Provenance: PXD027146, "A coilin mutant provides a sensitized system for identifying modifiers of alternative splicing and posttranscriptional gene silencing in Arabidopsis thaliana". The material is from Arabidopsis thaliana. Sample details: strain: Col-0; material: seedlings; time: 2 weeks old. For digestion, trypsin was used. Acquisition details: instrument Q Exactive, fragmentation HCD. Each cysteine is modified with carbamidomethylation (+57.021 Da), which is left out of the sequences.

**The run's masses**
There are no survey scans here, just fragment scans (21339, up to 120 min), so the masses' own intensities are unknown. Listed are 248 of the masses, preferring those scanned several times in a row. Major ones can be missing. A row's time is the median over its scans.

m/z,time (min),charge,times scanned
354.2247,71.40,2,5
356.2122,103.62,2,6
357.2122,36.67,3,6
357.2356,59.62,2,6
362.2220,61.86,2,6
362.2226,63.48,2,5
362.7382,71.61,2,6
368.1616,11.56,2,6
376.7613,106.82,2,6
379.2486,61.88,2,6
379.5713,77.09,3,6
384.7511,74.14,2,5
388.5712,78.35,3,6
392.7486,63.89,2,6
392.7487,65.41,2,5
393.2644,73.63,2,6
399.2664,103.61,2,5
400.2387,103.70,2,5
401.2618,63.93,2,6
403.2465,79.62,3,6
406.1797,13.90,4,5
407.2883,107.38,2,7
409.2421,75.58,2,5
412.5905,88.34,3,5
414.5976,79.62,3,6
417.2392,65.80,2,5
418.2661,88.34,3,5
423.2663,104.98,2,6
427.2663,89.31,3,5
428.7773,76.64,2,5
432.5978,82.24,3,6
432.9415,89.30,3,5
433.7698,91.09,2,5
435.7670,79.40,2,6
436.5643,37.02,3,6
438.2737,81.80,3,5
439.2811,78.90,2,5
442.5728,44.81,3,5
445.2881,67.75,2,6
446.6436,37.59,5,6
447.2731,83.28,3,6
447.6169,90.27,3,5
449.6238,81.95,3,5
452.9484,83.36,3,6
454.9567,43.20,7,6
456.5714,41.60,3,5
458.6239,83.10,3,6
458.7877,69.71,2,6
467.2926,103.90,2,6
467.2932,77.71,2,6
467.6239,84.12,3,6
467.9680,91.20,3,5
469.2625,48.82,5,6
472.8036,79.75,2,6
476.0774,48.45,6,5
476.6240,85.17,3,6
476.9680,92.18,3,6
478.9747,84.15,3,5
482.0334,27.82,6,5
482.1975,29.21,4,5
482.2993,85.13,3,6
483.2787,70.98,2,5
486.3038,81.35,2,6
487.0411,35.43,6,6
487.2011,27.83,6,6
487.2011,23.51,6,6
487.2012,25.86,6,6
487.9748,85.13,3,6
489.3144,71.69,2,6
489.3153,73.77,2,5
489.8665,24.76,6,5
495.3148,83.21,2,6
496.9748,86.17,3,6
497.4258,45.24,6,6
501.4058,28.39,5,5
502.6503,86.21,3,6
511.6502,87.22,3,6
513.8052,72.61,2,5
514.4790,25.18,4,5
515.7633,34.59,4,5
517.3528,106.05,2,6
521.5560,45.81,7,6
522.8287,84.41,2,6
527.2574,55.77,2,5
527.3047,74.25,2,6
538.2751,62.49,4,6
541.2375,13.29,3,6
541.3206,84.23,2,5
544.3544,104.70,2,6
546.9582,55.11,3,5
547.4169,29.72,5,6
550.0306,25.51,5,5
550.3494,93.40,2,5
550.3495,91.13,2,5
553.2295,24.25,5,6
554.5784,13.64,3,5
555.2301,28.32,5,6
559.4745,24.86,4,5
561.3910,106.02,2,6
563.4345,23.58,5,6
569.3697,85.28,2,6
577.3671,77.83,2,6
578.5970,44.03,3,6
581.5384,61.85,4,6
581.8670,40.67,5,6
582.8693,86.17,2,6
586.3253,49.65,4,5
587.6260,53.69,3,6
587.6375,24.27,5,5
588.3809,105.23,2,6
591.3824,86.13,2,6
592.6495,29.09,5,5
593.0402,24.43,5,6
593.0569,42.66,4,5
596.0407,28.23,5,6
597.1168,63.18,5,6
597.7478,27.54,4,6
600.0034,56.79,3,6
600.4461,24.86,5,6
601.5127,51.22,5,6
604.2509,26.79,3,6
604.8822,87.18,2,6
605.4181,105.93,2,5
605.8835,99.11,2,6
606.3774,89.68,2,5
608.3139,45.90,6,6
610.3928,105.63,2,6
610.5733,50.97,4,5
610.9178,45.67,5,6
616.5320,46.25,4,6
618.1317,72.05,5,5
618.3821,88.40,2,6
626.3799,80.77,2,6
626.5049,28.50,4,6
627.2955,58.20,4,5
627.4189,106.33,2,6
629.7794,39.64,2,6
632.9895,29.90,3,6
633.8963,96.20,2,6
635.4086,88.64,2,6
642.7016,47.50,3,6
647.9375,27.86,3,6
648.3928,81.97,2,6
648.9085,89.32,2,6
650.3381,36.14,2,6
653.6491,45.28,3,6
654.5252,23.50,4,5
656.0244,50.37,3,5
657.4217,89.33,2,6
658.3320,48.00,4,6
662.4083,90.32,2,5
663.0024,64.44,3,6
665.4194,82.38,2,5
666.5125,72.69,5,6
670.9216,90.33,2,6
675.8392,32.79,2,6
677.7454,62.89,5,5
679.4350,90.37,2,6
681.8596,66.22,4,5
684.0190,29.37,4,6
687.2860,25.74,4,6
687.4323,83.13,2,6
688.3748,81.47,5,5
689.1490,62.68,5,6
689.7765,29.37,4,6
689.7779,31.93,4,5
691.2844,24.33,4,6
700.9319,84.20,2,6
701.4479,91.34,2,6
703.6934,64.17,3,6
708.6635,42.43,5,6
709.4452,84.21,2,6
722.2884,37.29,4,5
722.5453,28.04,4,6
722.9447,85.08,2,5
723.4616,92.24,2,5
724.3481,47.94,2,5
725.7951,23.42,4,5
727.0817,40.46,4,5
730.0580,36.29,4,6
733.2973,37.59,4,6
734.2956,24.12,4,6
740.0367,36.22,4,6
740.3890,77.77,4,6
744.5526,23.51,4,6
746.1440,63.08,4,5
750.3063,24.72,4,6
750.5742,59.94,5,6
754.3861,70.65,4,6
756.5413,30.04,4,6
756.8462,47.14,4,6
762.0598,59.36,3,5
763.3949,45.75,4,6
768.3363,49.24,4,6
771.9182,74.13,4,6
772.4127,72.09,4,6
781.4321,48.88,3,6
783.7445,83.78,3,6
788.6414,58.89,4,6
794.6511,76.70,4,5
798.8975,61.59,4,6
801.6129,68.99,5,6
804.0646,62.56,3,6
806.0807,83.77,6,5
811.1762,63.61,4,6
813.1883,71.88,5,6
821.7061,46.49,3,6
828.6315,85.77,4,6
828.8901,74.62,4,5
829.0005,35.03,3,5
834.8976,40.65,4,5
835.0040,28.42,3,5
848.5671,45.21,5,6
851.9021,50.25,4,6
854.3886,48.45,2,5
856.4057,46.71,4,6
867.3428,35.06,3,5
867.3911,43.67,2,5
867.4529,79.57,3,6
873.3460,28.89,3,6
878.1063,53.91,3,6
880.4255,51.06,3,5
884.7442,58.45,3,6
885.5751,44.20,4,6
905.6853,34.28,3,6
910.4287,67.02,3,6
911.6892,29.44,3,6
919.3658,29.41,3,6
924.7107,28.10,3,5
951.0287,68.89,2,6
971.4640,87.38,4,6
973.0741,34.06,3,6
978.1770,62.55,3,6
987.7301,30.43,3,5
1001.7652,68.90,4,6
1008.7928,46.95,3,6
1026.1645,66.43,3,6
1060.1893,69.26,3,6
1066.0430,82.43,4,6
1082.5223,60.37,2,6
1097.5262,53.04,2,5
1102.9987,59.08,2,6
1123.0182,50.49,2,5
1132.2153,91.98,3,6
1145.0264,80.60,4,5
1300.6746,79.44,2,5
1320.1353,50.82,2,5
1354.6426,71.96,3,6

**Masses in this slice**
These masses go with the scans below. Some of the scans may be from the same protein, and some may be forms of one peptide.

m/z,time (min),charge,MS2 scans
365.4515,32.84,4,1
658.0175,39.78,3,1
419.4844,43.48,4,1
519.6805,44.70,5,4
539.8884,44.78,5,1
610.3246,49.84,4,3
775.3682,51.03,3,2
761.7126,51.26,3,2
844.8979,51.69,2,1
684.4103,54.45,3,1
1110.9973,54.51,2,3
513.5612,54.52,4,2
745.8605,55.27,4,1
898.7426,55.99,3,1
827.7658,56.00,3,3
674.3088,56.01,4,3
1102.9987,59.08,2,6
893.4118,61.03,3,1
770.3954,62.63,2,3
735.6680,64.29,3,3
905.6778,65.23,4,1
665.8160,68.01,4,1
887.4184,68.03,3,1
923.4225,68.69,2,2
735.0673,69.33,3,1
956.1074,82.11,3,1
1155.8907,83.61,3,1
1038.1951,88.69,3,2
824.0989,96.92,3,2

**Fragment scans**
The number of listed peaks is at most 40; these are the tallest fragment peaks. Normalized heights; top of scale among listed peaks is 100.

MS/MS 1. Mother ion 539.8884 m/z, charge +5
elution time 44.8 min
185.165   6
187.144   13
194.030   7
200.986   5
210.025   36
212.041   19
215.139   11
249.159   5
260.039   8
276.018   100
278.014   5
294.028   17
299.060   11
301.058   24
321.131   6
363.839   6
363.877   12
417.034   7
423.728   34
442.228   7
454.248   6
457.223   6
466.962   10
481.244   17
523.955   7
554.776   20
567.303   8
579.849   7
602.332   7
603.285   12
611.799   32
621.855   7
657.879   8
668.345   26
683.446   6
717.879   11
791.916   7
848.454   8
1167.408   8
First choice: SSSGLRPSKTLFVINFDAQNTRTR
Probability: 0.90
Protein: Serine/arginine-rich splicing factor RS41 (RS41, P92966)
Peak assignments:
185.165   6 ?
187.144   13 ?
194.030   7 ?
200.986   5 ?
210.025   36 ?
212.041   19 ?
215.139   11 ?
249.159   5 ?
260.039   8 ?
276.018   100 ?
278.014   5 ?
294.028   17 ?
299.060   11 ?
301.058   24 ?
321.131   6 ?
363.839   6 ?
363.877   12 ?
417.034   7 ?
423.728   34 y7++
442.228   7 b9-NH3++
454.248   6 ?
457.223   6 ?
466.962   10 ?
481.244   17 y8++
523.955   7 ?
554.776   20 y9++
567.303   8 ?
579.849   7 ?
602.332   7 ?
603.285   12 y10-NH3++
611.799   32 y10++
621.855   7 ?
657.879   8 ?
668.345   26 y11++
683.446   6 ?
717.879   11 y12++
791.916   7 ?
848.454   8 ?
1167.408   8 ?

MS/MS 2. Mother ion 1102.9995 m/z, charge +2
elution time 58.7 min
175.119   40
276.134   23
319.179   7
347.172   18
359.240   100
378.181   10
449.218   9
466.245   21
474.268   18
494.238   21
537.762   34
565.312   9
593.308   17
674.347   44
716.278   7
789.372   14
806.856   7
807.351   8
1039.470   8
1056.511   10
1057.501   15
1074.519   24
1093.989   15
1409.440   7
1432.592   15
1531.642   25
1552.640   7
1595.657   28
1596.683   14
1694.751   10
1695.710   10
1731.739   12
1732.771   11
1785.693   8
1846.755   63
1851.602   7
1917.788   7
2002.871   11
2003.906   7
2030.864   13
First choice: AGFAFVYMEDERDAEDAIR
Probability: 0.99
Protein: Serine/arginine-rich splicing factor RS41 (RS41, P92966) (or a close relative)
Peak assignments:
175.119   40 y1
276.134   23 b3
319.179   7 a4
347.172   18 b4
359.240   100 y3
378.181   10 ?
449.218   9 ?
466.245   21 a5
474.268   18 y4
494.238   21 b5
537.762   34 y9++
565.312   9 a6
593.308   17 b6
674.347   44 y6
716.278   7 ?
789.372   14 y7
806.856   7 y13++
807.351   8 y13++ 13C
1039.470   8 ?
1056.511   10 y9-H2O
1057.501   15 y9-NH3
1074.519   24 y9
1093.989   15 precursor-H2O++
1409.440   7 ?
1432.592   15 y12-NH3
1531.642   25 b13
1552.640   7 ?
1595.657   28 y13-NH3
1596.683   14 ?
1694.751   10 ?
1695.710   10 ?
1731.739   12 b15
1732.771   11 ?
1785.693   8 ?
1846.755   63 b16
1851.602   7 ?
1917.788   7 b17
2002.871   11 a18
2003.906   7 ?
2030.864   13 b18

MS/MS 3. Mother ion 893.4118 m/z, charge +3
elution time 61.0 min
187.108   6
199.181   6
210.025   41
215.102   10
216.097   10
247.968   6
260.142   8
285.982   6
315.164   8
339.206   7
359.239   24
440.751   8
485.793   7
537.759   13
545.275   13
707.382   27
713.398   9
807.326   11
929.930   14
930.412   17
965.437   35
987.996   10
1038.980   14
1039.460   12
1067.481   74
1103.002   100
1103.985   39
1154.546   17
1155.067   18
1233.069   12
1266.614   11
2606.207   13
First choice: VDMKAGFAFVYMEDERDAEDAIR
Probability: 0.90
Protein: Serine/arginine-rich splicing factor RS41 (RS41, P92966) (or a close relative)
Peak assignments:
187.108   6 a2
199.181   6 ?
210.025   41 ?
215.102   10 b2
216.097   10 ?
247.968   6 ?
260.142   8 int. MK
285.982   6 ?
315.164   8 ?
339.206   7 ?
359.239   24 y3
440.751   8 ?
485.793   7 ?
537.759   13 y9++
545.275   13 b5
707.382   27 ?
713.398   9 ?
807.326   11 ?
929.930   14 y15++
930.412   17 ?
965.437   35 y16++
987.996   10 ?
1038.980   14 y17++
1039.460   12 ?
1067.481   74 y18++
1103.002   100 b19++
1103.985   39 ?
1154.546   17 ?
1155.067   18 ?
1233.069   12 ?
1266.614   11 ?
2606.207   13 ?

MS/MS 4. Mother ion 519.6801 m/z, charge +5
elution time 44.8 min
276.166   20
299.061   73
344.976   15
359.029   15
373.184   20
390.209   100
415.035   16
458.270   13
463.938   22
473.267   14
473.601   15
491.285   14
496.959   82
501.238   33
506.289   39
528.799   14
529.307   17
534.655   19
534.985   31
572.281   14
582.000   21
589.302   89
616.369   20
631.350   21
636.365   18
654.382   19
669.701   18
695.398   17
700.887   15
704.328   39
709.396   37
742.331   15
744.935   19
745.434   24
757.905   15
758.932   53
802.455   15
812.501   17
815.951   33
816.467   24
First choice: RSSSGLRPSKTLFVINFDAQNTR
Probability: 0.90
Protein: Serine/arginine-rich splicing factor RS41 (RS41, P92966)
Peak assignments:
276.166   20 y2
299.061   73 ?
344.976   15 ?
359.029   15 ?
373.184   20 y3-NH3
390.209   100 y3
415.035   16 ?
458.270   13 ?
463.938   22 ?
473.267   14 b13+++
473.601   15 b13+++ 13C
491.285   14 ?
496.959   82 ?
501.238   33 y4-NH3
506.289   39 b14+++
528.799   14 b10++
529.307   17 ?
534.655   19 ?
534.985   31 ?
572.281   14 y5-NH3
582.000   21 b16+++
589.302   89 y5
616.369   20 ?
631.350   21 ?
636.365   18 ?
654.382   19 ?
669.701   18 y17+++
695.398   17 ?
700.887   15 b13-NH3++
704.328   39 y6
709.396   37 b13++
742.331   15 ?
744.935   19 ?
745.434   24 ?
757.905   15 ?
758.932   53 b14++
802.455   15 ?
812.501   17 ?
815.951   33 ?
816.467   24 ?

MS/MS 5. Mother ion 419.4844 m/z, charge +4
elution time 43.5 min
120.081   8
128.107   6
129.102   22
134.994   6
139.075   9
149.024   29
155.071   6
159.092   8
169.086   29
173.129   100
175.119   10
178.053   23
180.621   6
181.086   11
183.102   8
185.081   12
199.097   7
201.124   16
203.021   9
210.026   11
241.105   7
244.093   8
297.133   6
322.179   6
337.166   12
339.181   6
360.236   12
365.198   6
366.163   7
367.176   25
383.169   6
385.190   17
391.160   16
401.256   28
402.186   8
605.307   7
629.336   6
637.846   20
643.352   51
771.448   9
First choice: SLSINEFLKPADGKR
Probability: 0.99
Protein: RGG repeats nuclear RNA binding protein C (RGGC, Q9LVT8)
Peak assignments:
120.081   8 Imm-F
128.107   6 ?
129.102   22 ?
134.994   6 ?
139.075   9 ?
149.024   29 ?
155.071   6 ?
159.092   8 y4+++
169.086   29 ?
173.129   100 a2
175.119   10 y1
178.053   23 ?
180.621   6 y3++
181.086   11 ?
183.102   8 ?
185.081   12 ?
199.097   7 ?
201.124   16 b2
203.021   9 ?
210.026   11 ?
241.105   7 ?
244.093   8 int. NE
297.133   6 ?
322.179   6 y6++
337.166   12 ?
339.181   6 ?
360.236   12 y3
365.198   6 ?
366.163   7 ?
367.176   25 ?
383.169   6 ?
385.190   17 ?
391.160   16 int. NEF
401.256   28 ?
402.186   8 ?
605.307   7 ?
629.336   6 y11-NH3++
637.846   20 y11++
643.352   51 y6
771.448   9 y7

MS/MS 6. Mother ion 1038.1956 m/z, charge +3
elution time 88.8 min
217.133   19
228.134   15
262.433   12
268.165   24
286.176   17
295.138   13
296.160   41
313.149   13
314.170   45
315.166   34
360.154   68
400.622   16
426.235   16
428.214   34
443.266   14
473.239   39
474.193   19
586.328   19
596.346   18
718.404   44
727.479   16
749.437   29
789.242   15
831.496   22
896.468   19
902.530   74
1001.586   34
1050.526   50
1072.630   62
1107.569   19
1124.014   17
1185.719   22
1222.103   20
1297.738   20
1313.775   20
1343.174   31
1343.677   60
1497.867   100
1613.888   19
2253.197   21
First choice: [Acetyl]-ASLNPFDLLGDDAEDPSQLAVALSQKVEK
Probability: 0.90
Protein: RGG repeats nuclear RNA binding protein C (RGGC, Q9LVT8)
Peak assignments:
217.133   19 ?
228.134   15 int. LN
262.433   12 ?
268.165   24 ?
286.176   17 a3
295.138   13 int. PSQ-H2O
296.160   41 b3-H2O
313.149   13 int. PSQ
314.170   45 b3
315.166   34 int. SLN
360.154   68 int. PFD
400.622   16 ?
426.235   16 int. PSQL
428.214   34 b4
443.266   14 ?
473.239   39 int. PFDL
474.193   19 ?
586.328   19 ?
596.346   18 ?
718.404   44 y6
727.479   16 ?
749.437   29 y14++
789.242   15 ?
831.496   22 y7
896.468   19 ?
902.530   74 y8
1001.586   34 y9
1050.526   50 y20++
1072.630   62 y10
1107.569   19 ?
1124.014   17 ?
1185.719   22 y11
1222.103   20 ?
1297.738   20 ?
1313.775   20 y12
1343.174   31 y25++
1343.677   60 y25++ 13C
1497.867   100 y14
1613.888   19 ?
2253.197   21 ?

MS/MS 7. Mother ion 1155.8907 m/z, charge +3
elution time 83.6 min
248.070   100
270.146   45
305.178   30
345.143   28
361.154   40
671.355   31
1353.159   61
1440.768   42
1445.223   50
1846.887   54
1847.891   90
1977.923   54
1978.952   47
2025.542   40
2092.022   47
First choice: SCISEGAIIEDSLLMGADYYETATEKSLLSAK
Probability: 0.60
Protein: Glucose-1-phosphate adenylyltransferase small subunit, chloroplastic (APS1, P55228), if the peptide is right
Peak assignments:
248.070   100 b2
270.146   45 ?
305.178   30 y3
345.143   28 int. SEGA
361.154   40 b3
671.355   31 ?
1353.159   61 ?
1440.768   42 y13
1445.223   50 y27++
1846.887   54 y17
1847.891   90 y17 13C
1977.923   54 y18
1978.952   47 ?
2025.542   40 ?
2092.022   47 ?

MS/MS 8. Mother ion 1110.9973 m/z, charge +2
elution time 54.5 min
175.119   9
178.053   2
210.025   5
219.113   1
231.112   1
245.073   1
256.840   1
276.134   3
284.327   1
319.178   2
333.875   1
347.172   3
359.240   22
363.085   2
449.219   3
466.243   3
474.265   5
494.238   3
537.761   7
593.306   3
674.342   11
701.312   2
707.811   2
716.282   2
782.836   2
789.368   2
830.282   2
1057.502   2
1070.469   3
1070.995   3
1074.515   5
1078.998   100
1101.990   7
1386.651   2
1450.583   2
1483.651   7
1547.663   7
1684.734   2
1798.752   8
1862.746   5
Against scan 2, the neutral mass is about 16.00 Da heavier. Recurring here: scan 2's b6, y1, y3, y4, y6, y7, y9 and y9++. Moved by the same mass: scan 2's b16 to 1862.746.
First choice: AGFAFVYM[Oxidation]EDERDAEDAIR
Probability: 0.99
Protein: Serine/arginine-rich splicing factor RS41 (RS41, P92966) (or a close relative)
Peak assignments:
175.119   9 y1
178.053   2 ?
210.025   5 ?
219.113   1 ?
231.112   1 ?
245.073   1 ?
256.840   1 ?
276.134   3 b3
284.327   1 ?
319.178   2 a4
333.875   1 ?
347.172   3 b4
359.240   22 y3
363.085   2 ?
449.219   3 ?
466.243   3 a5
474.265   5 y4
494.238   3 b5
537.761   7 y9++
593.306   3 b6
674.342   11 y6
701.312   2 ?
707.811   2 b12-H2O++
716.282   2 ?
782.836   2 ?
789.368   2 y7
830.282   2 ?
1057.502   2 ?
1070.469   3 ?
1070.995   3 ?
1074.515   5 y9
1078.998   100 precursor-CH4SO++
1101.990   7 precursor-H2O++
1386.651   2 ?
1450.583   2 ?
1483.651   7 b13-CH4SO
1547.663   7 ?
1684.734   2 ?
1798.752   8 b16-CH4SO
1862.746   5 b16

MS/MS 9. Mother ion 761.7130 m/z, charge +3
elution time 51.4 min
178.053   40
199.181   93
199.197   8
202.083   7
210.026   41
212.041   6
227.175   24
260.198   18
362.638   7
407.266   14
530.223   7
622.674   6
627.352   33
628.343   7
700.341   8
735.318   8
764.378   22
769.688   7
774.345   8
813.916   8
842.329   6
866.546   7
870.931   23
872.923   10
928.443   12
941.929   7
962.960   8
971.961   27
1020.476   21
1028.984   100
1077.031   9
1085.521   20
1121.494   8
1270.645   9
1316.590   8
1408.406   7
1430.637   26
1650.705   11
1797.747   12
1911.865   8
First choice: IINSDNVQEAARETDGYFIK
Probability: 0.99
Protein: Glucose-1-phosphate adenylyltransferase small subunit, chloroplastic (APS1, P55228)
Peak assignments:
178.053   40 ?
199.181   93 a2
199.197   8 ?
202.083   7 int. NS
210.026   41 ?
212.041   6 ?
227.175   24 b2
260.198   18 y2
362.638   7 ?
407.266   14 y3
530.223   7 ?
622.674   6 ?
627.352   33 y5
628.343   7 ?
700.341   8 y12++
735.318   8 ?
764.378   22 y13++
769.688   7 ?
774.345   8 ?
813.916   8 y14++
842.329   6 ?
866.546   7 ?
870.931   23 y15++
872.923   10 ?
928.443   12 y16++
941.929   7 ?
962.960   8 y17-H2O++
971.961   27 y17++
1020.476   21 y18-NH3++
1028.984   100 y18++
1077.031   9 ?
1085.521   20 y19++
1121.494   8 ?
1270.645   9 y11
1316.590   8 ?
1408.406   7 ?
1430.637   26 ?
1650.705   11 ?
1797.747   12 ?
1911.865   8 ?

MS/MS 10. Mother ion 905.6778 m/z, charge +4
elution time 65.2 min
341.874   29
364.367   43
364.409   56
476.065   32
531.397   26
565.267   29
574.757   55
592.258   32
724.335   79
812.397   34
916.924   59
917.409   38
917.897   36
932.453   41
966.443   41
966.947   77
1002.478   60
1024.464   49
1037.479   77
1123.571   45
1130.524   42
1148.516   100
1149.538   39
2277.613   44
First choice: LMSKEVEDSELADVAAVSAGNNHEVGSMIAEAMSK
Probability: 0.90
Protein: Chaperonin 60 subunit beta 2, chloroplastic (CPN60B2, Q9LJE4)
Peak assignments:
341.874   29 ?
364.367   43 ?
364.409   56 ?
476.065   32 ?
531.397   26 ?
565.267   29 y5
574.757   55 b10++
592.258   32 ?
724.335   79 b13++
812.397   34 ?
916.924   59 y18++
917.409   38 ?
917.897   36 ?
932.453   41 b8
966.443   41 y19++
966.947   77 y19++ 13C
1002.478   60 ?
1024.464   49 y10
1037.479   77 y21++
1123.571   45 y11
1130.524   42 b10-H2O
1148.516   100 b10
1149.538   39 ?
2277.613   44 ?

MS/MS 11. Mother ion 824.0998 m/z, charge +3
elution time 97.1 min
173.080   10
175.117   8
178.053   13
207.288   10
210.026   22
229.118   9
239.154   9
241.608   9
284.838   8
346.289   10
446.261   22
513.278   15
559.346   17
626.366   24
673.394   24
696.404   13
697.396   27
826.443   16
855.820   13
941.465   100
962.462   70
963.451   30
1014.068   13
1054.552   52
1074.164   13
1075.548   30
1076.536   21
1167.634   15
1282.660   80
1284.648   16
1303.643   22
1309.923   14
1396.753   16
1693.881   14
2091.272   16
First choice: RLENLAEDLLDLLCENLGLEK
Probability: 0.99
Protein: 1-aminocyclopropane-1-carboxylate oxidase 2 (ACO2, Q41931)
Peak assignments:
173.080   10 ?
175.117   8 ?
178.053   13 ?
207.288   10 ?
210.026   22 ?
229.118   9 int. DL
239.154   9 ?
241.608   9 ?
284.838   8 ?
346.289   10 ?
446.261   22 y4
513.278   15 b4
559.346   17 y5
626.366   24 b5
673.394   24 y6
696.404   13 ?
697.396   27 b6
826.443   16 b7
855.820   13 ?
941.465   100 b8
962.462   70 y8
963.451   30 ?
1014.068   13 ?
1054.552   52 b9
1074.164   13 ?
1075.548   30 y9
1076.536   21 ?
1167.634   15 b10
1282.660   80 b11
1284.648   16 ?
1303.643   22 y11
1309.923   14 ?
1396.753   16 ?
1693.881   14 ?
2091.272   16 ?

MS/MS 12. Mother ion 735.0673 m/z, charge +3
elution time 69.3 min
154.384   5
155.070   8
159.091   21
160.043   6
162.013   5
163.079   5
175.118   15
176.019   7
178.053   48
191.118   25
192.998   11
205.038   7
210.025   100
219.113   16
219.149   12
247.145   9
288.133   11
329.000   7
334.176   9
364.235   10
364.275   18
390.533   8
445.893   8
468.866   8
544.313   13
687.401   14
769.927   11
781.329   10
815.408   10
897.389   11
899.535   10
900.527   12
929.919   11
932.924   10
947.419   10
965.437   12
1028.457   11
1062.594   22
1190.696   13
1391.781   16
First choice: AFSVFLFNSKYELLLQQR
Probability: 0.90
Protein: Isopentenyl-diphosphate Delta-isomerase II, chloroplastic (IPP2, Q42553) (or a close relative)
Peak assignments:
154.384   5 ?
155.070   8 ?
159.091   21 ?
160.043   6 ?
162.013   5 ?
163.079   5 ?
175.118   15 y1
176.019   7 ?
178.053   48 ?
191.118   25 a2
192.998   11 ?
205.038   7 ?
210.025   100 ?
219.113   16 b2
219.149   12 ?
247.145   9 ?
288.133   11 b3-H2O
329.000   7 ?
334.176   9 int. FSV
364.235   10 ?
364.275   18 ?
390.533   8 ?
445.893   8 ?
468.866   8 ?
544.313   13 y4
687.401   14 ?
769.927   11 y12++
781.329   10 ?
815.408   10 ?
897.389   11 ?
899.535   10 y7
900.527   12 ?
929.919   11 ?
932.924   10 ?
947.419   10 ?
965.437   12 ?
1028.457   11 ?
1062.594   22 y8
1190.696   13 y9
1391.781   16 y11

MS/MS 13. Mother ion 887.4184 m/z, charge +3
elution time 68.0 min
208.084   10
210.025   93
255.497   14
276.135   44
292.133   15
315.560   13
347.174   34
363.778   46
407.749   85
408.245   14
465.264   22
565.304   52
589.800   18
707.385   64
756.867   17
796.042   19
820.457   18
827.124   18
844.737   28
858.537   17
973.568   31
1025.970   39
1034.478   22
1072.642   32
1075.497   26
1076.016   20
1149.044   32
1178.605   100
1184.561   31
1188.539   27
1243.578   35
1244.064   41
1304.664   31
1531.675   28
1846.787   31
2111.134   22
Against scan 2, this peptide measures about 455.25 Da heavier. Recurring here: scan 2's b3, b4, b13 and b16. Moved by the same mass, divided by the ion's charge: that scan's y13++ to 1034.478 (y17++ here).
First choice: AGFAFVYMEDERDAEDAIRALDR
Probability: 0.90
Protein: Serine/arginine-rich splicing factor RS41 (RS41, P92966) (or a close relative)
Peak assignments:
208.084   10 ?
210.025   93 ?
255.497   14 ?
276.135   44 b3
292.133   15 ?
315.560   13 ?
347.174   34 b4
363.778   46 ?
407.749   85 y7++
408.245   14 ?
465.264   22 y8++
565.304   52 y10++
589.800   18 ?
707.385   64 ?
756.867   17 y13-NH3++
796.042   19 ?
820.457   18 ?
827.124   18 ?
844.737   28 y21+++
858.537   17 ?
973.568   31 ?
1025.970   39 y17-NH3++
1034.478   22 y17++
1072.642   32 ?
1075.497   26 y18-NH3++
1076.016   20 ?
1149.044   32 y19-NH3++
1178.605   100 ?
1184.561   31 y20-NH3++
1188.539   27 ?
1243.578   35 b22++
1244.064   41 ?
1304.664   31 ?
1531.675   28 b13
1846.787   31 b16
2111.134   22 ?

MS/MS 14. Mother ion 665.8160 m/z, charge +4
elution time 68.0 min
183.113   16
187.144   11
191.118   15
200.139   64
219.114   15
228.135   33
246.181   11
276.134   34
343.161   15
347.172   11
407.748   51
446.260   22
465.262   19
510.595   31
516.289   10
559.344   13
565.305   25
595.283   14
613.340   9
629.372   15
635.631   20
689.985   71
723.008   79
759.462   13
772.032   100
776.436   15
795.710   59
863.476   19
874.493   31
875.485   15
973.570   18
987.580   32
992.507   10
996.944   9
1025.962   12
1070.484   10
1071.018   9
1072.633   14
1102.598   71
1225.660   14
The same neutral mass as scan 13, at another charge and at about the same time. The peaks in common include that scan's b3, b4, y7++, y8++ and y10++.
First choice: AGFAFVYMEDERDAEDAIRALDR
Probability: 0.90
Protein: Serine/arginine-rich splicing factor RS41 (RS41, P92966) (or a close relative)
Peak assignments:
183.113   16 ?
187.144   11 ?
191.118   15 int. FA-CO
200.139   64 ?
219.114   15 int. FA
228.135   33 ?
246.181   11 ?
276.134   34 b3
343.161   15 ?
347.172   11 b4
407.748   51 y7++
446.260   22 ?
465.262   19 y8++
510.595   31 y13+++
516.289   10 ?
559.344   13 ?
565.305   25 y10++
595.283   14 ?
613.340   9 y5-NH3
629.372   15 ?
635.631   20 y16+++
689.985   71 y17+++
723.008   79 y18+++
759.462   13 ?
772.032   100 y19+++
776.436   15 ?
795.710   59 y20+++
863.476   19 ?
874.493   31 ?
875.485   15 ?
973.570   18 ?
987.580   32 ?
992.507   10 ?
996.944   9 ?
1025.962   12 y17-NH3++
1070.484   10 ?
1071.018   9 ?
1072.633   14 ?
1102.598   71 ?
1225.660   14 ?
Likely interfering peptide: THNLEPYFESFINNLR (3+, m/z 665.33): 516.289 y4 | 595.283 b5 | 629.372 y5 | 863.476 y7

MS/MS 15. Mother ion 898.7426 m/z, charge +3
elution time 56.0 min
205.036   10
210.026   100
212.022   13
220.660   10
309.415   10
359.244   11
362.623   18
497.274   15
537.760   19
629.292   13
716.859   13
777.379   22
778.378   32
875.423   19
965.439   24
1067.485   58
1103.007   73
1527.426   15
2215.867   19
Against scan 3, the neutral mass is about 15.99 Da heavier. Recurring here: that scan's y3, y9++, y16++ and y18++.
First choice: VDM[Oxidation]KAGFAFVYMEDERDAEDAIR
Probability: 0.60
Protein: Serine/arginine-rich splicing factor RS41 (RS41, P92966) (or a close relative), if the peptide is right
Peak assignments:
205.036   10 ?
210.026   100 ?
212.022   13 ?
220.660   10 ?
309.415   10 ?
359.244   11 y3
362.623   18 ?
497.274   15 b5-CH4SO
537.760   19 y9++
629.292   13 ?
716.859   13 ?
777.379   22 ?
778.378   32 ?
875.423   19 ?
965.439   24 y16++
1067.485   58 y18++
1103.007   73 y19++
1527.426   15 ?
2215.867   19 ?

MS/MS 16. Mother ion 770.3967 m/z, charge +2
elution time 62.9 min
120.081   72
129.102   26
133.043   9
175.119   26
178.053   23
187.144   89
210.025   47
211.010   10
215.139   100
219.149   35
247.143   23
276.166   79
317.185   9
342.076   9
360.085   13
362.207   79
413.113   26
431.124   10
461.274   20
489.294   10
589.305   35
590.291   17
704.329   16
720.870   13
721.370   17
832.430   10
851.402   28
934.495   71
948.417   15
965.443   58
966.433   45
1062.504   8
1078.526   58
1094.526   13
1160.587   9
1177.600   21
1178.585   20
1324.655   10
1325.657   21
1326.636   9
First choice: TLFVINFDAQNTR as its M+1 isotope
Probability: 0.90
Protein: Serine/arginine-rich splicing factor RS41 (RS41, P92966)
Peak assignments:
120.081   72 Imm-F
129.102   26 ?
133.043   9 ?
175.119   26 y1
178.053   23 ?
187.144   89 a2
210.025   47 ?
211.010   10 ?
215.139   100 b2
219.149   35 int. FV-CO
247.143   23 int. FV
276.166   79 y2
317.185   9 ?
342.076   9 ?
360.085   13 ?
362.207   79 b3
413.113   26 ?
431.124   10 ?
461.274   20 b4
489.294   10 ?
589.305   35 y5
590.291   17 ?
704.329   16 y6
720.870   13 ?
721.370   17 ?
832.430   10 ?
851.402   28 y7
934.495   71 ?
948.417   15 y8-NH3
965.443   58 y8
966.433   45 ?
1062.504   8 ?
1078.526   58 y9
1094.526   13 ?
1160.587   9 ?
1177.600   21 y10
1178.585   20 ?
1324.655   10 y11
1325.657   21 y11 13C
1326.636   9 ?

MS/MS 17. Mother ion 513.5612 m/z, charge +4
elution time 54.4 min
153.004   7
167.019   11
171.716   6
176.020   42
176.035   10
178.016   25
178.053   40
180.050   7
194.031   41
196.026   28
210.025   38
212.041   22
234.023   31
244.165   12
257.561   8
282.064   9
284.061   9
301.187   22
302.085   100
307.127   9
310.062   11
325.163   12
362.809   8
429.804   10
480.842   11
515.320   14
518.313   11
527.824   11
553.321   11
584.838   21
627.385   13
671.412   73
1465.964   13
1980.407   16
First choice: KLQTGVNKLADLVGVTLGPK
Probability: 0.90
Protein: Chaperonin 60 subunit beta 2, chloroplastic (CPN60B2, Q9LJE4)
Peak assignments:
153.004   7 ?
167.019   11 ?
171.716   6 ?
176.020   42 ?
176.035   10 ?
178.016   25 ?
178.053   40 ?
180.050   7 ?
194.031   41 ?
196.026   28 ?
210.025   38 ?
212.041   22 ?
234.023   31 ?
244.165   12 y2
257.561   8 ?
282.064   9 ?
284.061   9 ?
301.187   22 y3
302.085   100 ?
307.127   9 ?
310.062   11 ?
325.163   12 ?
362.809   8 ?
429.804   10 ?
480.842   11 ?
515.320   14 y5
518.313   11 b10-H2O++
527.824   11 ?
553.321   11 ?
584.838   21 b11++
627.385   13 b6
671.412   73 y7
1465.964   13 ?
1980.407   16 ?

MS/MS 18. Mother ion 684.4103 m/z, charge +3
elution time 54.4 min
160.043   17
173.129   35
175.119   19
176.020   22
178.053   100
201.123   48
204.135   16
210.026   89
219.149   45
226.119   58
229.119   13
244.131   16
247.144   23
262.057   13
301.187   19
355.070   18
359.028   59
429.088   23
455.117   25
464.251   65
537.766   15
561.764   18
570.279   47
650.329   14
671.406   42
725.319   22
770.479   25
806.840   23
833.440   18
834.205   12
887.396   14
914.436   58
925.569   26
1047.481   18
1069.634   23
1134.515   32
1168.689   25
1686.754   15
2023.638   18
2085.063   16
First choice: KLQTGVNKLADLVGVTLGPK
Probability: 0.90
Protein: Chaperonin 60 subunit beta 2, chloroplastic (CPN60B2, Q9LJE4)
Peak assignments:
160.043   17 ?
173.129   35 ?
175.119   19 ?
176.020   22 ?
178.053   100 ?
201.123   48 ?
204.135   16 ?
210.026   89 ?
219.149   45 ?
226.119   58 ?
229.119   13 ?
244.131   16 ?
247.144   23 ?
262.057   13 ?
301.187   19 y3
355.070   18 ?
359.028   59 ?
429.088   23 ?
455.117   25 ?
464.251   65 ?
537.766   15 ?
561.764   18 ?
570.279   47 ?
650.329   14 ?
671.406   42 y7
725.319   22 ?
770.479   25 y8
806.840   23 ?
833.440   18 ?
834.205   12 ?
887.396   14 ?
914.436   58 ?
925.569   26 ?
1047.481   18 ?
1069.634   23 y11
1134.515   32 ?
1168.689   25 b11
1686.754   15 ?
2023.638   18 ?
2085.063   16 ?

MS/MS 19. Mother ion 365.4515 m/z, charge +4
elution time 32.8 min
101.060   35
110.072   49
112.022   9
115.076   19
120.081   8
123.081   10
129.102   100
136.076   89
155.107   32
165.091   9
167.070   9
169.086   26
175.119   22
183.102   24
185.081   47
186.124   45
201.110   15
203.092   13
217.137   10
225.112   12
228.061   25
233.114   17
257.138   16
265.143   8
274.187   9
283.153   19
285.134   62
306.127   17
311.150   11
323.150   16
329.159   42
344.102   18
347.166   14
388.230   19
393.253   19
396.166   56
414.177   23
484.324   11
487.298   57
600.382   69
First choice: HFEPYGKIVNVR
Probability: 0.99
Protein: Serine/arginine-rich splicing factor RS41 (RS41, P92966) (or a close relative)
Peak assignments:
101.060   35 ?
110.072   49 Imm-H
112.022   9 ?
115.076   19 ?
120.081   8 Imm-F
123.081   10 ?
129.102   100 ?
136.076   89 Imm-Y
155.107   32 ?
165.091   9 ?
167.070   9 ?
169.086   26 ?
175.119   22 y1
183.102   24 ?
185.081   47 ?
186.124   45 int. GK
201.110   15 ?
203.092   13 ?
217.137   10 ?
225.112   12 ?
228.061   25 ?
233.114   17 ?
257.138   16 a2
265.143   8 ?
274.187   9 y2
283.153   19 ?
285.134   62 b2
306.127   17 ?
311.150   11 ?
323.150   16 ?
329.159   42 ?
344.102   18 ?
347.166   14 ?
388.230   19 y3
393.253   19 y7++
396.166   56 b3-H2O
414.177   23 b3
484.324   11 ?
487.298   57 y4
600.382   69 y5

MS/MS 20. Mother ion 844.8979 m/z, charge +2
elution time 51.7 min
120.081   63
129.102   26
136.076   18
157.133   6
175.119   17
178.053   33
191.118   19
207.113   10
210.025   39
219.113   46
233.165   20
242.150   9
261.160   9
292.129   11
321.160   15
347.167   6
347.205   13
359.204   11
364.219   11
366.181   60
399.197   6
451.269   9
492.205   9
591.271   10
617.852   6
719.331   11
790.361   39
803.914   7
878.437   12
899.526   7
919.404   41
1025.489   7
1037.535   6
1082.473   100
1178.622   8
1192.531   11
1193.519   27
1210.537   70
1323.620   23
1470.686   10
First choice: FAFIQYEAQEDATR
Probability: 0.99
Protein: Serine/arginine-rich splicing factor RS41 (RS41, P92966) (or a close relative)
Peak assignments:
120.081   63 Imm-F
129.102   26 ?
136.076   18 Imm-Y
157.133   6 ?
175.119   17 y1
178.053   33 ?
191.118   19 a2
207.113   10 ?
210.025   39 ?
219.113   46 b2
233.165   20 int. FI-CO
242.150   9 int. IQ
261.160   9 int. FI
292.129   11 int. QY
321.160   15 ?
347.167   6 ?
347.205   13 y3
359.204   11 ?
364.219   11 ?
366.181   60 b3
399.197   6 ?
451.269   9 ?
492.205   9 ?
591.271   10 y5
617.852   6 ?
719.331   11 y6
790.361   39 y7
803.914   7 ?
878.437   12 ?
899.526   7 ?
919.404   41 y8
1025.489   7 ?
1037.535   6 ?
1082.473   100 y9
1178.622   8 ?
1192.531   11 y10-H2O
1193.519   27 y10-NH3
1210.537   70 y10
1323.620   23 y11
1470.686   10 y12

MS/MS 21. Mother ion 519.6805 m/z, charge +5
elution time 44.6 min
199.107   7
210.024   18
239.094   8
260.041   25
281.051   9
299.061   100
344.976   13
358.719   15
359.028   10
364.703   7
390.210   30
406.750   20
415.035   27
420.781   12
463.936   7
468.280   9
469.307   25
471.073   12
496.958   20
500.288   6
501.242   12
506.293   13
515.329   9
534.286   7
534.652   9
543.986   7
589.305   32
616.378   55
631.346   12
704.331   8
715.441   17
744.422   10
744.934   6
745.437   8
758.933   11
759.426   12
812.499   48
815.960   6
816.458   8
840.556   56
Same precursor as scan 4 and at about the same time. Recurring here: that scan's b14++, b14+++, y3, y5 and y6.
First choice: RSSSGLRPSKTLFVINFDAQNTR
Probability: 0.90
Protein: Serine/arginine-rich splicing factor RS41 (RS41, P92966)
Peak assignments:
199.107   7 ?
210.024   18 ?
239.094   8 ?
260.041   25 ?
281.051   9 ?
299.061   100 ?
344.976   13 ?
358.719   15 ?
359.028   10 ?
364.703   7 ?
390.210   30 y3
406.750   20 ?
415.035   27 ?
420.781   12 ?
463.936   7 ?
468.280   9 ?
469.307   25 ?
471.073   12 ?
496.958   20 ?
500.288   6 ?
501.242   12 y4-NH3
506.293   13 b14+++
515.329   9 ?
534.286   7 ?
534.652   9 ?
543.986   7 b15+++
589.305   32 y5
616.378   55 ?
631.346   12 ?
704.331   8 y6
715.441   17 ?
744.422   10 ?
744.934   6 ?
745.437   8 ?
758.933   11 b14++
759.426   12 ?
812.499   48 ?
815.960   6 ?
816.458   8 ?
840.556   56 ?

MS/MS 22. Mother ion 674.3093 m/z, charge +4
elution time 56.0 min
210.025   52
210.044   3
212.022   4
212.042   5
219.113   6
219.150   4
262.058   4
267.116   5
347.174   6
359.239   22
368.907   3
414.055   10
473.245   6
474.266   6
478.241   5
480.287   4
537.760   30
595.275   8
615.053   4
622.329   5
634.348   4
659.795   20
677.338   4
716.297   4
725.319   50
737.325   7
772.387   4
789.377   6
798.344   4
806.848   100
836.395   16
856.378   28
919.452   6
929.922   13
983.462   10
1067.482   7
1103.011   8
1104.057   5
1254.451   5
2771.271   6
Relative to scan 3, the neutral mass is about 15.99 Da heavier. Recurring here: scan 3's y3, y9++, y15++ and y18++.
First choice: VDM[Oxidation]KAGFAFVYMEDERDAEDAIR
Probability: 0.99
Protein: Serine/arginine-rich splicing factor RS41 (RS41, P92966) (or a close relative)
Peak assignments:
210.025   52 ?
210.044   3 ?
212.022   4 ?
212.042   5 ?
219.113   6 int. FA
219.150   4 ?
262.058   4 ?
267.116   5 ?
347.174   6 int. M[Oxidation]KA
359.239   22 y3
368.907   3 ?
414.055   10 ?
473.245   6 y8++
474.266   6 y4
478.241   5 ?
480.287   4 ?
537.760   30 y9++
595.275   8 y10++
615.053   4 ?
622.329   5 ?
634.348   4 ?
659.795   20 y11++
677.338   4 ?
716.297   4 ?
725.319   50 y12++
737.325   7 ?
772.387   4 ?
789.377   6 y7
798.344   4 y13-NH3++
806.848   100 y13++
836.395   16 b8
856.378   28 y14++
919.452   6 ?
929.922   13 y15++
983.462   10 b9
1067.482   7 y18++
1103.011   8 y19++
1104.057   5 ?
1254.451   5 ?
2771.271   6 ?

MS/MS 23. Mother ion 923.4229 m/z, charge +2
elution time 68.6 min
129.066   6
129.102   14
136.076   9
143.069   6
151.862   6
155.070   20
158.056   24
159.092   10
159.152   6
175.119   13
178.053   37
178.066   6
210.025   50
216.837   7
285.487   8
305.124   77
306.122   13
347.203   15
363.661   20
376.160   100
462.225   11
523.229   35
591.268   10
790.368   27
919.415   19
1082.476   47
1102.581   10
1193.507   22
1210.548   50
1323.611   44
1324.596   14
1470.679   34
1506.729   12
Compared with scan 20, the neutral mass is about 157.05 Da heavier. The peaks in common include that scan's y1, y3, y5, y7, y8, y9, y11 and y12. Shifted by that mass: that scan's b2 to 376.160 (b3 here), b3 to 523.229 (b4 here).
First choice: [Carbamyl]-NFAFIQYEAQEDATR
Probability: 0.90
Protein: Serine/arginine-rich splicing factor RS41 (RS41, P92966) (or a close relative)
Peak assignments:
129.066   6 ?
129.102   14 ?
136.076   9 Imm-Y
143.069   6 ?
151.862   6 ?
155.070   20 ?
158.056   24 b1
159.092   10 ?
159.152   6 ?
175.119   13 y1
178.053   37 ?
178.066   6 ?
210.025   50 ?
216.837   7 ?
285.487   8 ?
305.124   77 b2
306.122   13 ?
347.203   15 y3
363.661   20 ?
376.160   100 b3
462.225   11 y4
523.229   35 b4
591.268   10 y5
790.368   27 y7
919.415   19 y8
1082.476   47 y9
1102.581   10 ?
1193.507   22 y10-NH3
1210.548   50 ?
1323.611   44 y11
1324.596   14 ?
1470.679   34 y12
1506.729   12 ?

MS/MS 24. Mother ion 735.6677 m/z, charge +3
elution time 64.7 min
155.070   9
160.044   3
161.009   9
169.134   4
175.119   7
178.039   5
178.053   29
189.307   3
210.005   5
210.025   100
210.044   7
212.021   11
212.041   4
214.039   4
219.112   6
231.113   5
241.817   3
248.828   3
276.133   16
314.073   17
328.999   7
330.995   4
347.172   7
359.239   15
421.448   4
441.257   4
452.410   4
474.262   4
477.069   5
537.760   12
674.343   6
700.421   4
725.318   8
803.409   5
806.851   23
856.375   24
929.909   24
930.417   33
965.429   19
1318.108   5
Same neutral mass as scan 2, in a different charge state, but 6 min later. Recurring here: that scan's b3, b4, y1, y3, y4, y6, y9++ and y13++.
First choice: AGFAFVYMEDERDAEDAIR
Probability: 0.99
Protein: Serine/arginine-rich splicing factor RS41 (RS41, P92966) (or a close relative)
Peak assignments:
155.070   9 ?
160.044   3 ?
161.009   9 ?
169.134   4 ?
175.119   7 y1
178.039   5 ?
178.053   29 ?
189.307   3 ?
210.005   5 ?
210.025   100 ?
210.044   7 ?
212.021   11 ?
212.041   4 ?
214.039   4 ?
219.112   6 ?
231.113   5 ?
241.817   3 ?
248.828   3 ?
276.133   16 b3
314.073   17 ?
328.999   7 ?
330.995   4 ?
347.172   7 b4
359.239   15 y3
421.448   4 ?
441.257   4 ?
452.410   4 ?
474.262   4 y4
477.069   5 ?
537.760   12 y9++
674.343   6 y6
700.421   4 ?
725.318   8 y12++
803.409   5 ?
806.851   23 y13++
856.375   24 y14++
929.909   24 y15++
930.417   33 y15++ 13C
965.429   19 y16++
1318.108   5 ?

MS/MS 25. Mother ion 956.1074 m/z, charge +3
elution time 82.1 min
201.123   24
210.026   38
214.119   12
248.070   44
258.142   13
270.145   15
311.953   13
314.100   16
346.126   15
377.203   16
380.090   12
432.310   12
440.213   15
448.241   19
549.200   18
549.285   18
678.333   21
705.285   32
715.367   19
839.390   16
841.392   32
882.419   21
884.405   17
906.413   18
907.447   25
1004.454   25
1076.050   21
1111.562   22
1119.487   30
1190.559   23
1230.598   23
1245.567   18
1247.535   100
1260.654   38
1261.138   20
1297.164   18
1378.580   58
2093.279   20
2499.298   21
First choice: SCISEGAIIEDSLLMGADYYETATEK
Probability: 0.90
Protein: Glucose-1-phosphate adenylyltransferase small subunit, chloroplastic (APS1, P55228)
Peak assignments:
201.123   24 int. IS
210.026   38 ?
214.119   12 ?
248.070   44 b2
258.142   13 y2-H2O
270.145   15 ?
311.953   13 ?
314.100   16 ?
346.126   15 ?
377.203   16 y3
380.090   12 ?
432.310   12 ?
440.213   15 ?
448.241   19 y4
549.200   18 ?
549.285   18 y5
678.333   21 y6
705.285   32 b7
715.367   19 ?
839.390   16 ?
841.392   32 y7
882.419   21 ?
884.405   17 ?
906.413   18 ?
907.447   25 ?
1004.454   25 y8
1076.050   21 ?
1111.562   22 ?
1119.487   30 y9
1190.559   23 ?
1230.598   23 ?
1245.567   18 ?
1247.535   100 y11
1260.654   38 ?
1261.138   20 ?
1297.164   18 ?
1378.580   58 y12
2093.279   20 ?
2499.298   21 ?

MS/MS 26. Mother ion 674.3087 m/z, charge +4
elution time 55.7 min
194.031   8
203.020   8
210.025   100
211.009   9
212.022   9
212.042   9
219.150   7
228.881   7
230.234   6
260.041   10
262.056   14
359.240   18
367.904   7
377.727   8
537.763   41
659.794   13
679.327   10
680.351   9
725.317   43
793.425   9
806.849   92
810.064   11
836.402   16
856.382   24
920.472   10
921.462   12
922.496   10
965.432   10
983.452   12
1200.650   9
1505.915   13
Same precursor as scan 22 and at about the same time. The peaks in common include scan 22's b8, b9, y3, y9++, y11++, y12++, y13++ and y14++.
First choice: VDM[Oxidation]KAGFAFVYMEDERDAEDAIR
Probability: 0.90
Protein: Serine/arginine-rich splicing factor RS41 (RS41, P92966) (or a close relative)
Peak assignments:
194.031   8 ?
203.020   8 ?
210.025   100 ?
211.009   9 ?
212.022   9 ?
212.042   9 ?
219.150   7 ?
228.881   7 ?
230.234   6 ?
260.041   10 ?
262.056   14 ?
359.240   18 y3
367.904   7 ?
377.727   8 ?
537.763   41 y9++
659.794   13 y11++
679.327   10 ?
680.351   9 ?
725.317   43 y12++
793.425   9 ?
806.849   92 y13++
810.064   11 ?
836.402   16 b8
856.382   24 y14++
920.472   10 ?
921.462   12 ?
922.496   10 ?
965.432   10 y16++
983.452   12 b9
1200.650   9 ?
1505.915   13 ?

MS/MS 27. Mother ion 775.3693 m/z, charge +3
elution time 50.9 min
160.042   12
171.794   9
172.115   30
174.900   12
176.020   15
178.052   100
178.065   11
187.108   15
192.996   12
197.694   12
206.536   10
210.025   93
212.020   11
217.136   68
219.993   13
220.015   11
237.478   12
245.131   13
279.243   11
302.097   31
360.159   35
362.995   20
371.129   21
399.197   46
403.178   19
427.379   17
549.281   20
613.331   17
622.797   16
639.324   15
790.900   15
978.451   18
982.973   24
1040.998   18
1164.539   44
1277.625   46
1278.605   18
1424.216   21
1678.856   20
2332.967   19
First choice: MLDADVTDSVIGEGCVIKNCK
Probability: 0.90
Protein: Glucose-1-phosphate adenylyltransferase small subunit, chloroplastic (APS1, P55228)
Peak assignments:
160.042   12 ?
171.794   9 ?
172.115   30 ?
174.900   12 ?
176.020   15 ?
178.052   100 ?
178.065   11 ?
187.108   15 ?
192.996   12 ?
197.694   12 ?
206.536   10 ?
210.025   93 ?
212.020   11 ?
217.136   68 a2
219.993   13 ?
220.015   11 ?
237.478   12 ?
245.131   13 b2
279.243   11 ?
302.097   31 int. DAD
360.159   35 b3
362.995   20 ?
371.129   21 ?
399.197   46 ?
403.178   19 y3-H2O
427.379   17 ?
549.281   20 y4
613.331   17 ?
622.797   16 ?
639.324   15 y11++
790.900   15 ?
978.451   18 ?
982.973   24 y18++
1040.998   18 ?
1164.539   44 y10
1277.625   46 y11
1278.605   18 ?
1424.216   21 ?
1678.856   20 ?
2332.967   19 ?

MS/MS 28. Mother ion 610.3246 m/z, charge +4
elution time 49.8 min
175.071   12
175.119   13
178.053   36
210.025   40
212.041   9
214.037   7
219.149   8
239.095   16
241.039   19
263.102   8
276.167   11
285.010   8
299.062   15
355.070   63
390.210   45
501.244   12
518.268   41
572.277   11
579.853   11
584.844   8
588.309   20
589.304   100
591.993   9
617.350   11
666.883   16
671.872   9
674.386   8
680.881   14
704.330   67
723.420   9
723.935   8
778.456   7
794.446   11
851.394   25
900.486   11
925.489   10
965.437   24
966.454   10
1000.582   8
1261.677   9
Against scan 4, this peptide measures about 156.09 Da lighter. Shared peaks include scan 4's y2, y3, y5 and y6. Moved by the same mass, divided by the ion's charge: that scan's b14++ to 680.881 (b13++ here).
First choice: SSSGLRPSKTLFVINFDAQNTR
Probability: 0.99
Protein: Serine/arginine-rich splicing factor RS41 (RS41, P92966)
Peak assignments:
175.071   12 b2
175.119   13 y1
178.053   36 ?
210.025   40 ?
212.041   9 ?
214.037   7 ?
219.149   8 ?
239.095   16 ?
241.039   19 ?
263.102   8 int. FD
276.167   11 y2
285.010   8 ?
299.062   15 ?
355.070   63 ?
390.210   45 y3
501.244   12 y4-NH3
518.268   41 y4
572.277   11 y5-NH3
579.853   11 ?
584.844   8 ?
588.309   20 b6
589.304   100 y5
591.993   9 ?
617.350   11 ?
666.883   16 ?
671.872   9 b13-H2O++
674.386   8 int. PSKTLF
680.881   14 b13++
704.330   67 y6
723.420   9 ?
723.935   8 ?
778.456   7 ?
794.446   11 b15++
851.394   25 y7
900.486   11 b9
925.489   10 b17++
965.437   24 y8
966.454   10 ?
1000.582   8 ?
1261.677   9 b12

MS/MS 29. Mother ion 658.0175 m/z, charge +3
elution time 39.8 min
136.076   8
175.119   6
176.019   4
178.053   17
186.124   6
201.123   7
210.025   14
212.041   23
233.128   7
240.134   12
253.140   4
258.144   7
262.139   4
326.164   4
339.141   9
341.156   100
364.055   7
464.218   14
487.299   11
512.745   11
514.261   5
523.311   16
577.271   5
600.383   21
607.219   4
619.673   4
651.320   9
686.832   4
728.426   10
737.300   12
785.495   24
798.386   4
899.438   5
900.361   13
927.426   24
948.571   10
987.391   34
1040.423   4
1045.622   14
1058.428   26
Relative to scan 19, the neutral mass is about 513.25 Da heavier. Shared peaks include scan 19's y1, y4 and y5. Shifted by that mass: scan 19's b2 to 798.386 (b6 here), b3 to 927.426 (b7 here).
First choice: DLERHFEPYGKIVNVR
Probability: 0.99
Protein: Serine/arginine-rich splicing factor RS41 (RS41, P92966)
Peak assignments:
136.076   8 Imm-Y
175.119   6 y1
176.019   4 ?
178.053   17 ?
186.124   6 ?
201.123   7 a2
210.025   14 ?
212.041   23 ?
233.128   7 ?
240.134   12 ?
253.140   4 ?
258.144   7 ?
262.139   4 ?
326.164   4 b5++
339.141   9 ?
341.156   100 ?
364.055   7 ?
464.218   14 b7++
487.299   11 y4
512.745   11 b8++
514.261   5 b4
523.311   16 y9++
577.271   5 ?
600.383   21 y5
607.219   4 ?
619.673   4 y15+++
651.320   9 b5
686.832   4 b11++
728.426   10 ?
737.300   12 ?
785.495   24 y7
798.386   4 b6
899.438   5 a7
900.361   13 ?
927.426   24 b7
948.571   10 y8
987.391   34 ?
1040.423   4 ?
1045.622   14 y9
1058.428   26 ?

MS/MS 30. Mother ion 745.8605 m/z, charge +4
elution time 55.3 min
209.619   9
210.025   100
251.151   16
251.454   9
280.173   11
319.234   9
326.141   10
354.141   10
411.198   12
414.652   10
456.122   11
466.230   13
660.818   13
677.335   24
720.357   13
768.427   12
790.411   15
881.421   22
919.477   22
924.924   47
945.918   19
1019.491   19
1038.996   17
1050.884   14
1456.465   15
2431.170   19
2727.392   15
First choice: HLPQSNLNDISDVSDEYRTAMKDFGK
Probability: 0.90
Protein: 1-aminocyclopropane-1-carboxylate oxidase 2 (ACO2, Q41931)
Peak assignments:
209.619   9 ?
210.025   100 ?
251.151   16 b2
251.454   9 ?
280.173   11 ?
319.234   9 ?
326.141   10 ?
354.141   10 ?
411.198   12 ?
414.652   10 ?
456.122   11 ?
466.230   13 y4
660.818   13 ?
677.335   24 b6
720.357   13 ?
768.427   12 ?
790.411   15 b7
881.421   22 y15++
919.477   22 ?
924.924   47 y16++
945.918   19 ?
1019.491   19 b9
1038.996   17 y18++
1050.884   14 ?
1456.465   15 ?
2431.170   19 ?
2727.392   15 ?

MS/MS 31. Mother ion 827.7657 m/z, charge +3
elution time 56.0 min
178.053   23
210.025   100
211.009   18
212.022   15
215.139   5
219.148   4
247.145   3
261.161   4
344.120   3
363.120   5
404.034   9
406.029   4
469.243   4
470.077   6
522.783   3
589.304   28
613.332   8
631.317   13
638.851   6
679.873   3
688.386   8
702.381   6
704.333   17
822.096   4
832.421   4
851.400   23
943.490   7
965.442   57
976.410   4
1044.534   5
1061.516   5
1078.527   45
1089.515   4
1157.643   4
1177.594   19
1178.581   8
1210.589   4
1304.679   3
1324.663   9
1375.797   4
First choice: [Carbamyl]-SSSGLRPSKTLFVINFDAQNTR
Probability: 0.40
Protein: Serine/arginine-rich splicing factor RS41 (RS41, P92966), if the peptide is right
Peak assignments:
178.053   23 ?
210.025   100 ?
211.009   18 ?
212.022   15 ?
215.139   5 int. TL
219.148   4 int. FV-CO
247.145   3 int. FV
261.161   4 int. LF
344.120   3 b4-H2O
363.120   5 ?
404.034   9 ?
406.029   4 ?
469.243   4 ?
470.077   6 ?
522.783   3 b10++
589.304   28 y5
613.332   8 ?
631.317   13 b6
638.851   6 ?
679.873   3 ?
688.386   8 ?
702.381   6 b13++
704.333   17 y6
822.096   4 precursor-NH3+++
832.421   4 ?
851.400   23 y7
943.490   7 b9
965.442   57 y8
976.410   4 ?
1044.534   5 b10
1061.516   5 y9-NH3
1078.527   45 y9
1089.515   4 ?
1157.643   4 b11
1177.594   19 y10
1178.581   8 ?
1210.589   4 ?
1304.679   3 b12
1324.663   9 y11
1375.797   4 ?

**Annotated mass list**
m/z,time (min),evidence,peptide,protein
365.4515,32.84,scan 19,HFEPYGKIVNVR,RS41 (or a close relative)
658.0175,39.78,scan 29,DLERHFEPYGKIVNVR,RS41
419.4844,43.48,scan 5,SLSINEFLKPADGKR,RGGC
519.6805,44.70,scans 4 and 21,RSSSGLRPSKTLFVINFDAQNTR,RS41
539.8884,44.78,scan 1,SSSGLRPSKTLFVINFDAQNTRTR,RS41
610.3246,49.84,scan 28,SSSGLRPSKTLFVINFDAQNTR,RS41
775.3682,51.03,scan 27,MLDADVTDSVIGEGCVIKNCK,APS1
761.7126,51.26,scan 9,IINSDNVQEAARETDGYFIK,APS1
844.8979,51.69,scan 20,FAFIQYEAQEDATR,RS41 (or a close relative)
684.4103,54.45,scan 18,KLQTGVNKLADLVGVTLGPK,CPN60B2
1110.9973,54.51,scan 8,AGFAFVYM[Oxidation]EDERDAEDAIR,RS41 (or a close relative)
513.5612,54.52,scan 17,KLQTGVNKLADLVGVTLGPK,CPN60B2
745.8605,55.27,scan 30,HLPQSNLNDISDVSDEYRTAMKDFGK,ACO2
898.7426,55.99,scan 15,VDM[Oxidation]KAGFAFVYMEDERDAEDAIR (uncertain),"RS41 (or a close relative), if the peptide is right"
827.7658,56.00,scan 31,[Carbamyl]-SSSGLRPSKTLFVINFDAQNTR (only a guess),"RS41, if the peptide is right"
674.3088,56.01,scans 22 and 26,VDM[Oxidation]KAGFAFVYMEDERDAEDAIR,RS41 (or a close relative)
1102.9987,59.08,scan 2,AGFAFVYMEDERDAEDAIR,RS41 (or a close relative)
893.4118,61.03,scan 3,VDMKAGFAFVYMEDERDAEDAIR,RS41 (or a close relative)
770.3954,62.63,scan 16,TLFVINFDAQNTR as its M+1 isotope,RS41
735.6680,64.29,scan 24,AGFAFVYMEDERDAEDAIR,RS41 (or a close relative)
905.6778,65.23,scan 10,LMSKEVEDSELADVAAVSAGNNHEVGSMIAEAMSK,CPN60B2
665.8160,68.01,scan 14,AGFAFVYMEDERDAEDAIRALDR,RS41 (or a close relative)
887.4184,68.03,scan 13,AGFAFVYMEDERDAEDAIRALDR,RS41 (or a close relative)
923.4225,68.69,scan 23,[Carbamyl]-NFAFIQYEAQEDATR,RS41 (or a close relative)
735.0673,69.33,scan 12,AFSVFLFNSKYELLLQQR,IPP2 (or a close relative)
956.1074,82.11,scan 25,SCISEGAIIEDSLLMGADYYETATEK,APS1
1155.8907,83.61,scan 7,SCISEGAIIEDSLLMGADYYETATEKSLLSAK (uncertain),"APS1, if the peptide is right"
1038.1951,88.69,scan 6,[Acetyl]-ASLNPFDLLGDDAEDPSQLAVALSQKVEK,RGGC
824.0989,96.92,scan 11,RLENLAEDLLDLLCENLGLEK,ACO2

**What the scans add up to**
- Scans 1, 2, 3, 4, 8, 13, 14, 16, 19, 20, 21, 22, 23, 24, 26, 28 and 29: 11 peptides of Serine/arginine-rich splicing factor RS41 (RS41, P92966). These scans cover residues 31-57, 87-127 and 131-145 of its 356 residues. 6 of the peptides could also come from a close relative. Scans 15 and 31 may belong here too.
- Scans 5 and 6: 2 peptides of RGG repeats nuclear RNA binding protein C (RGGC, Q9LVT8). These scans cover residues 2-30 and 299-313 of its 357 residues.
- Scans 9, 25 and 27: 3 peptides of Glucose-1-phosphate adenylyltransferase small subunit, chloroplastic (APS1, P55228). These scans cover residues 392-412, 422-447 and 483-502 of its 520 residues. Scan 7 may belong here too.
- Scans 10, 17 and 18: 2 peptides of Chaperonin 60 subunit beta 2, chloroplastic (CPN60B2, Q9LJE4). These scans cover residues 66-85 and 184-218 of its 596 residues.
- Scans 11 and 30: 2 peptides of 1-aminocyclopropane-1-carboxylate oxidase 2 (ACO2, Q41931). These scans cover residues 97-143 of its 320 residues.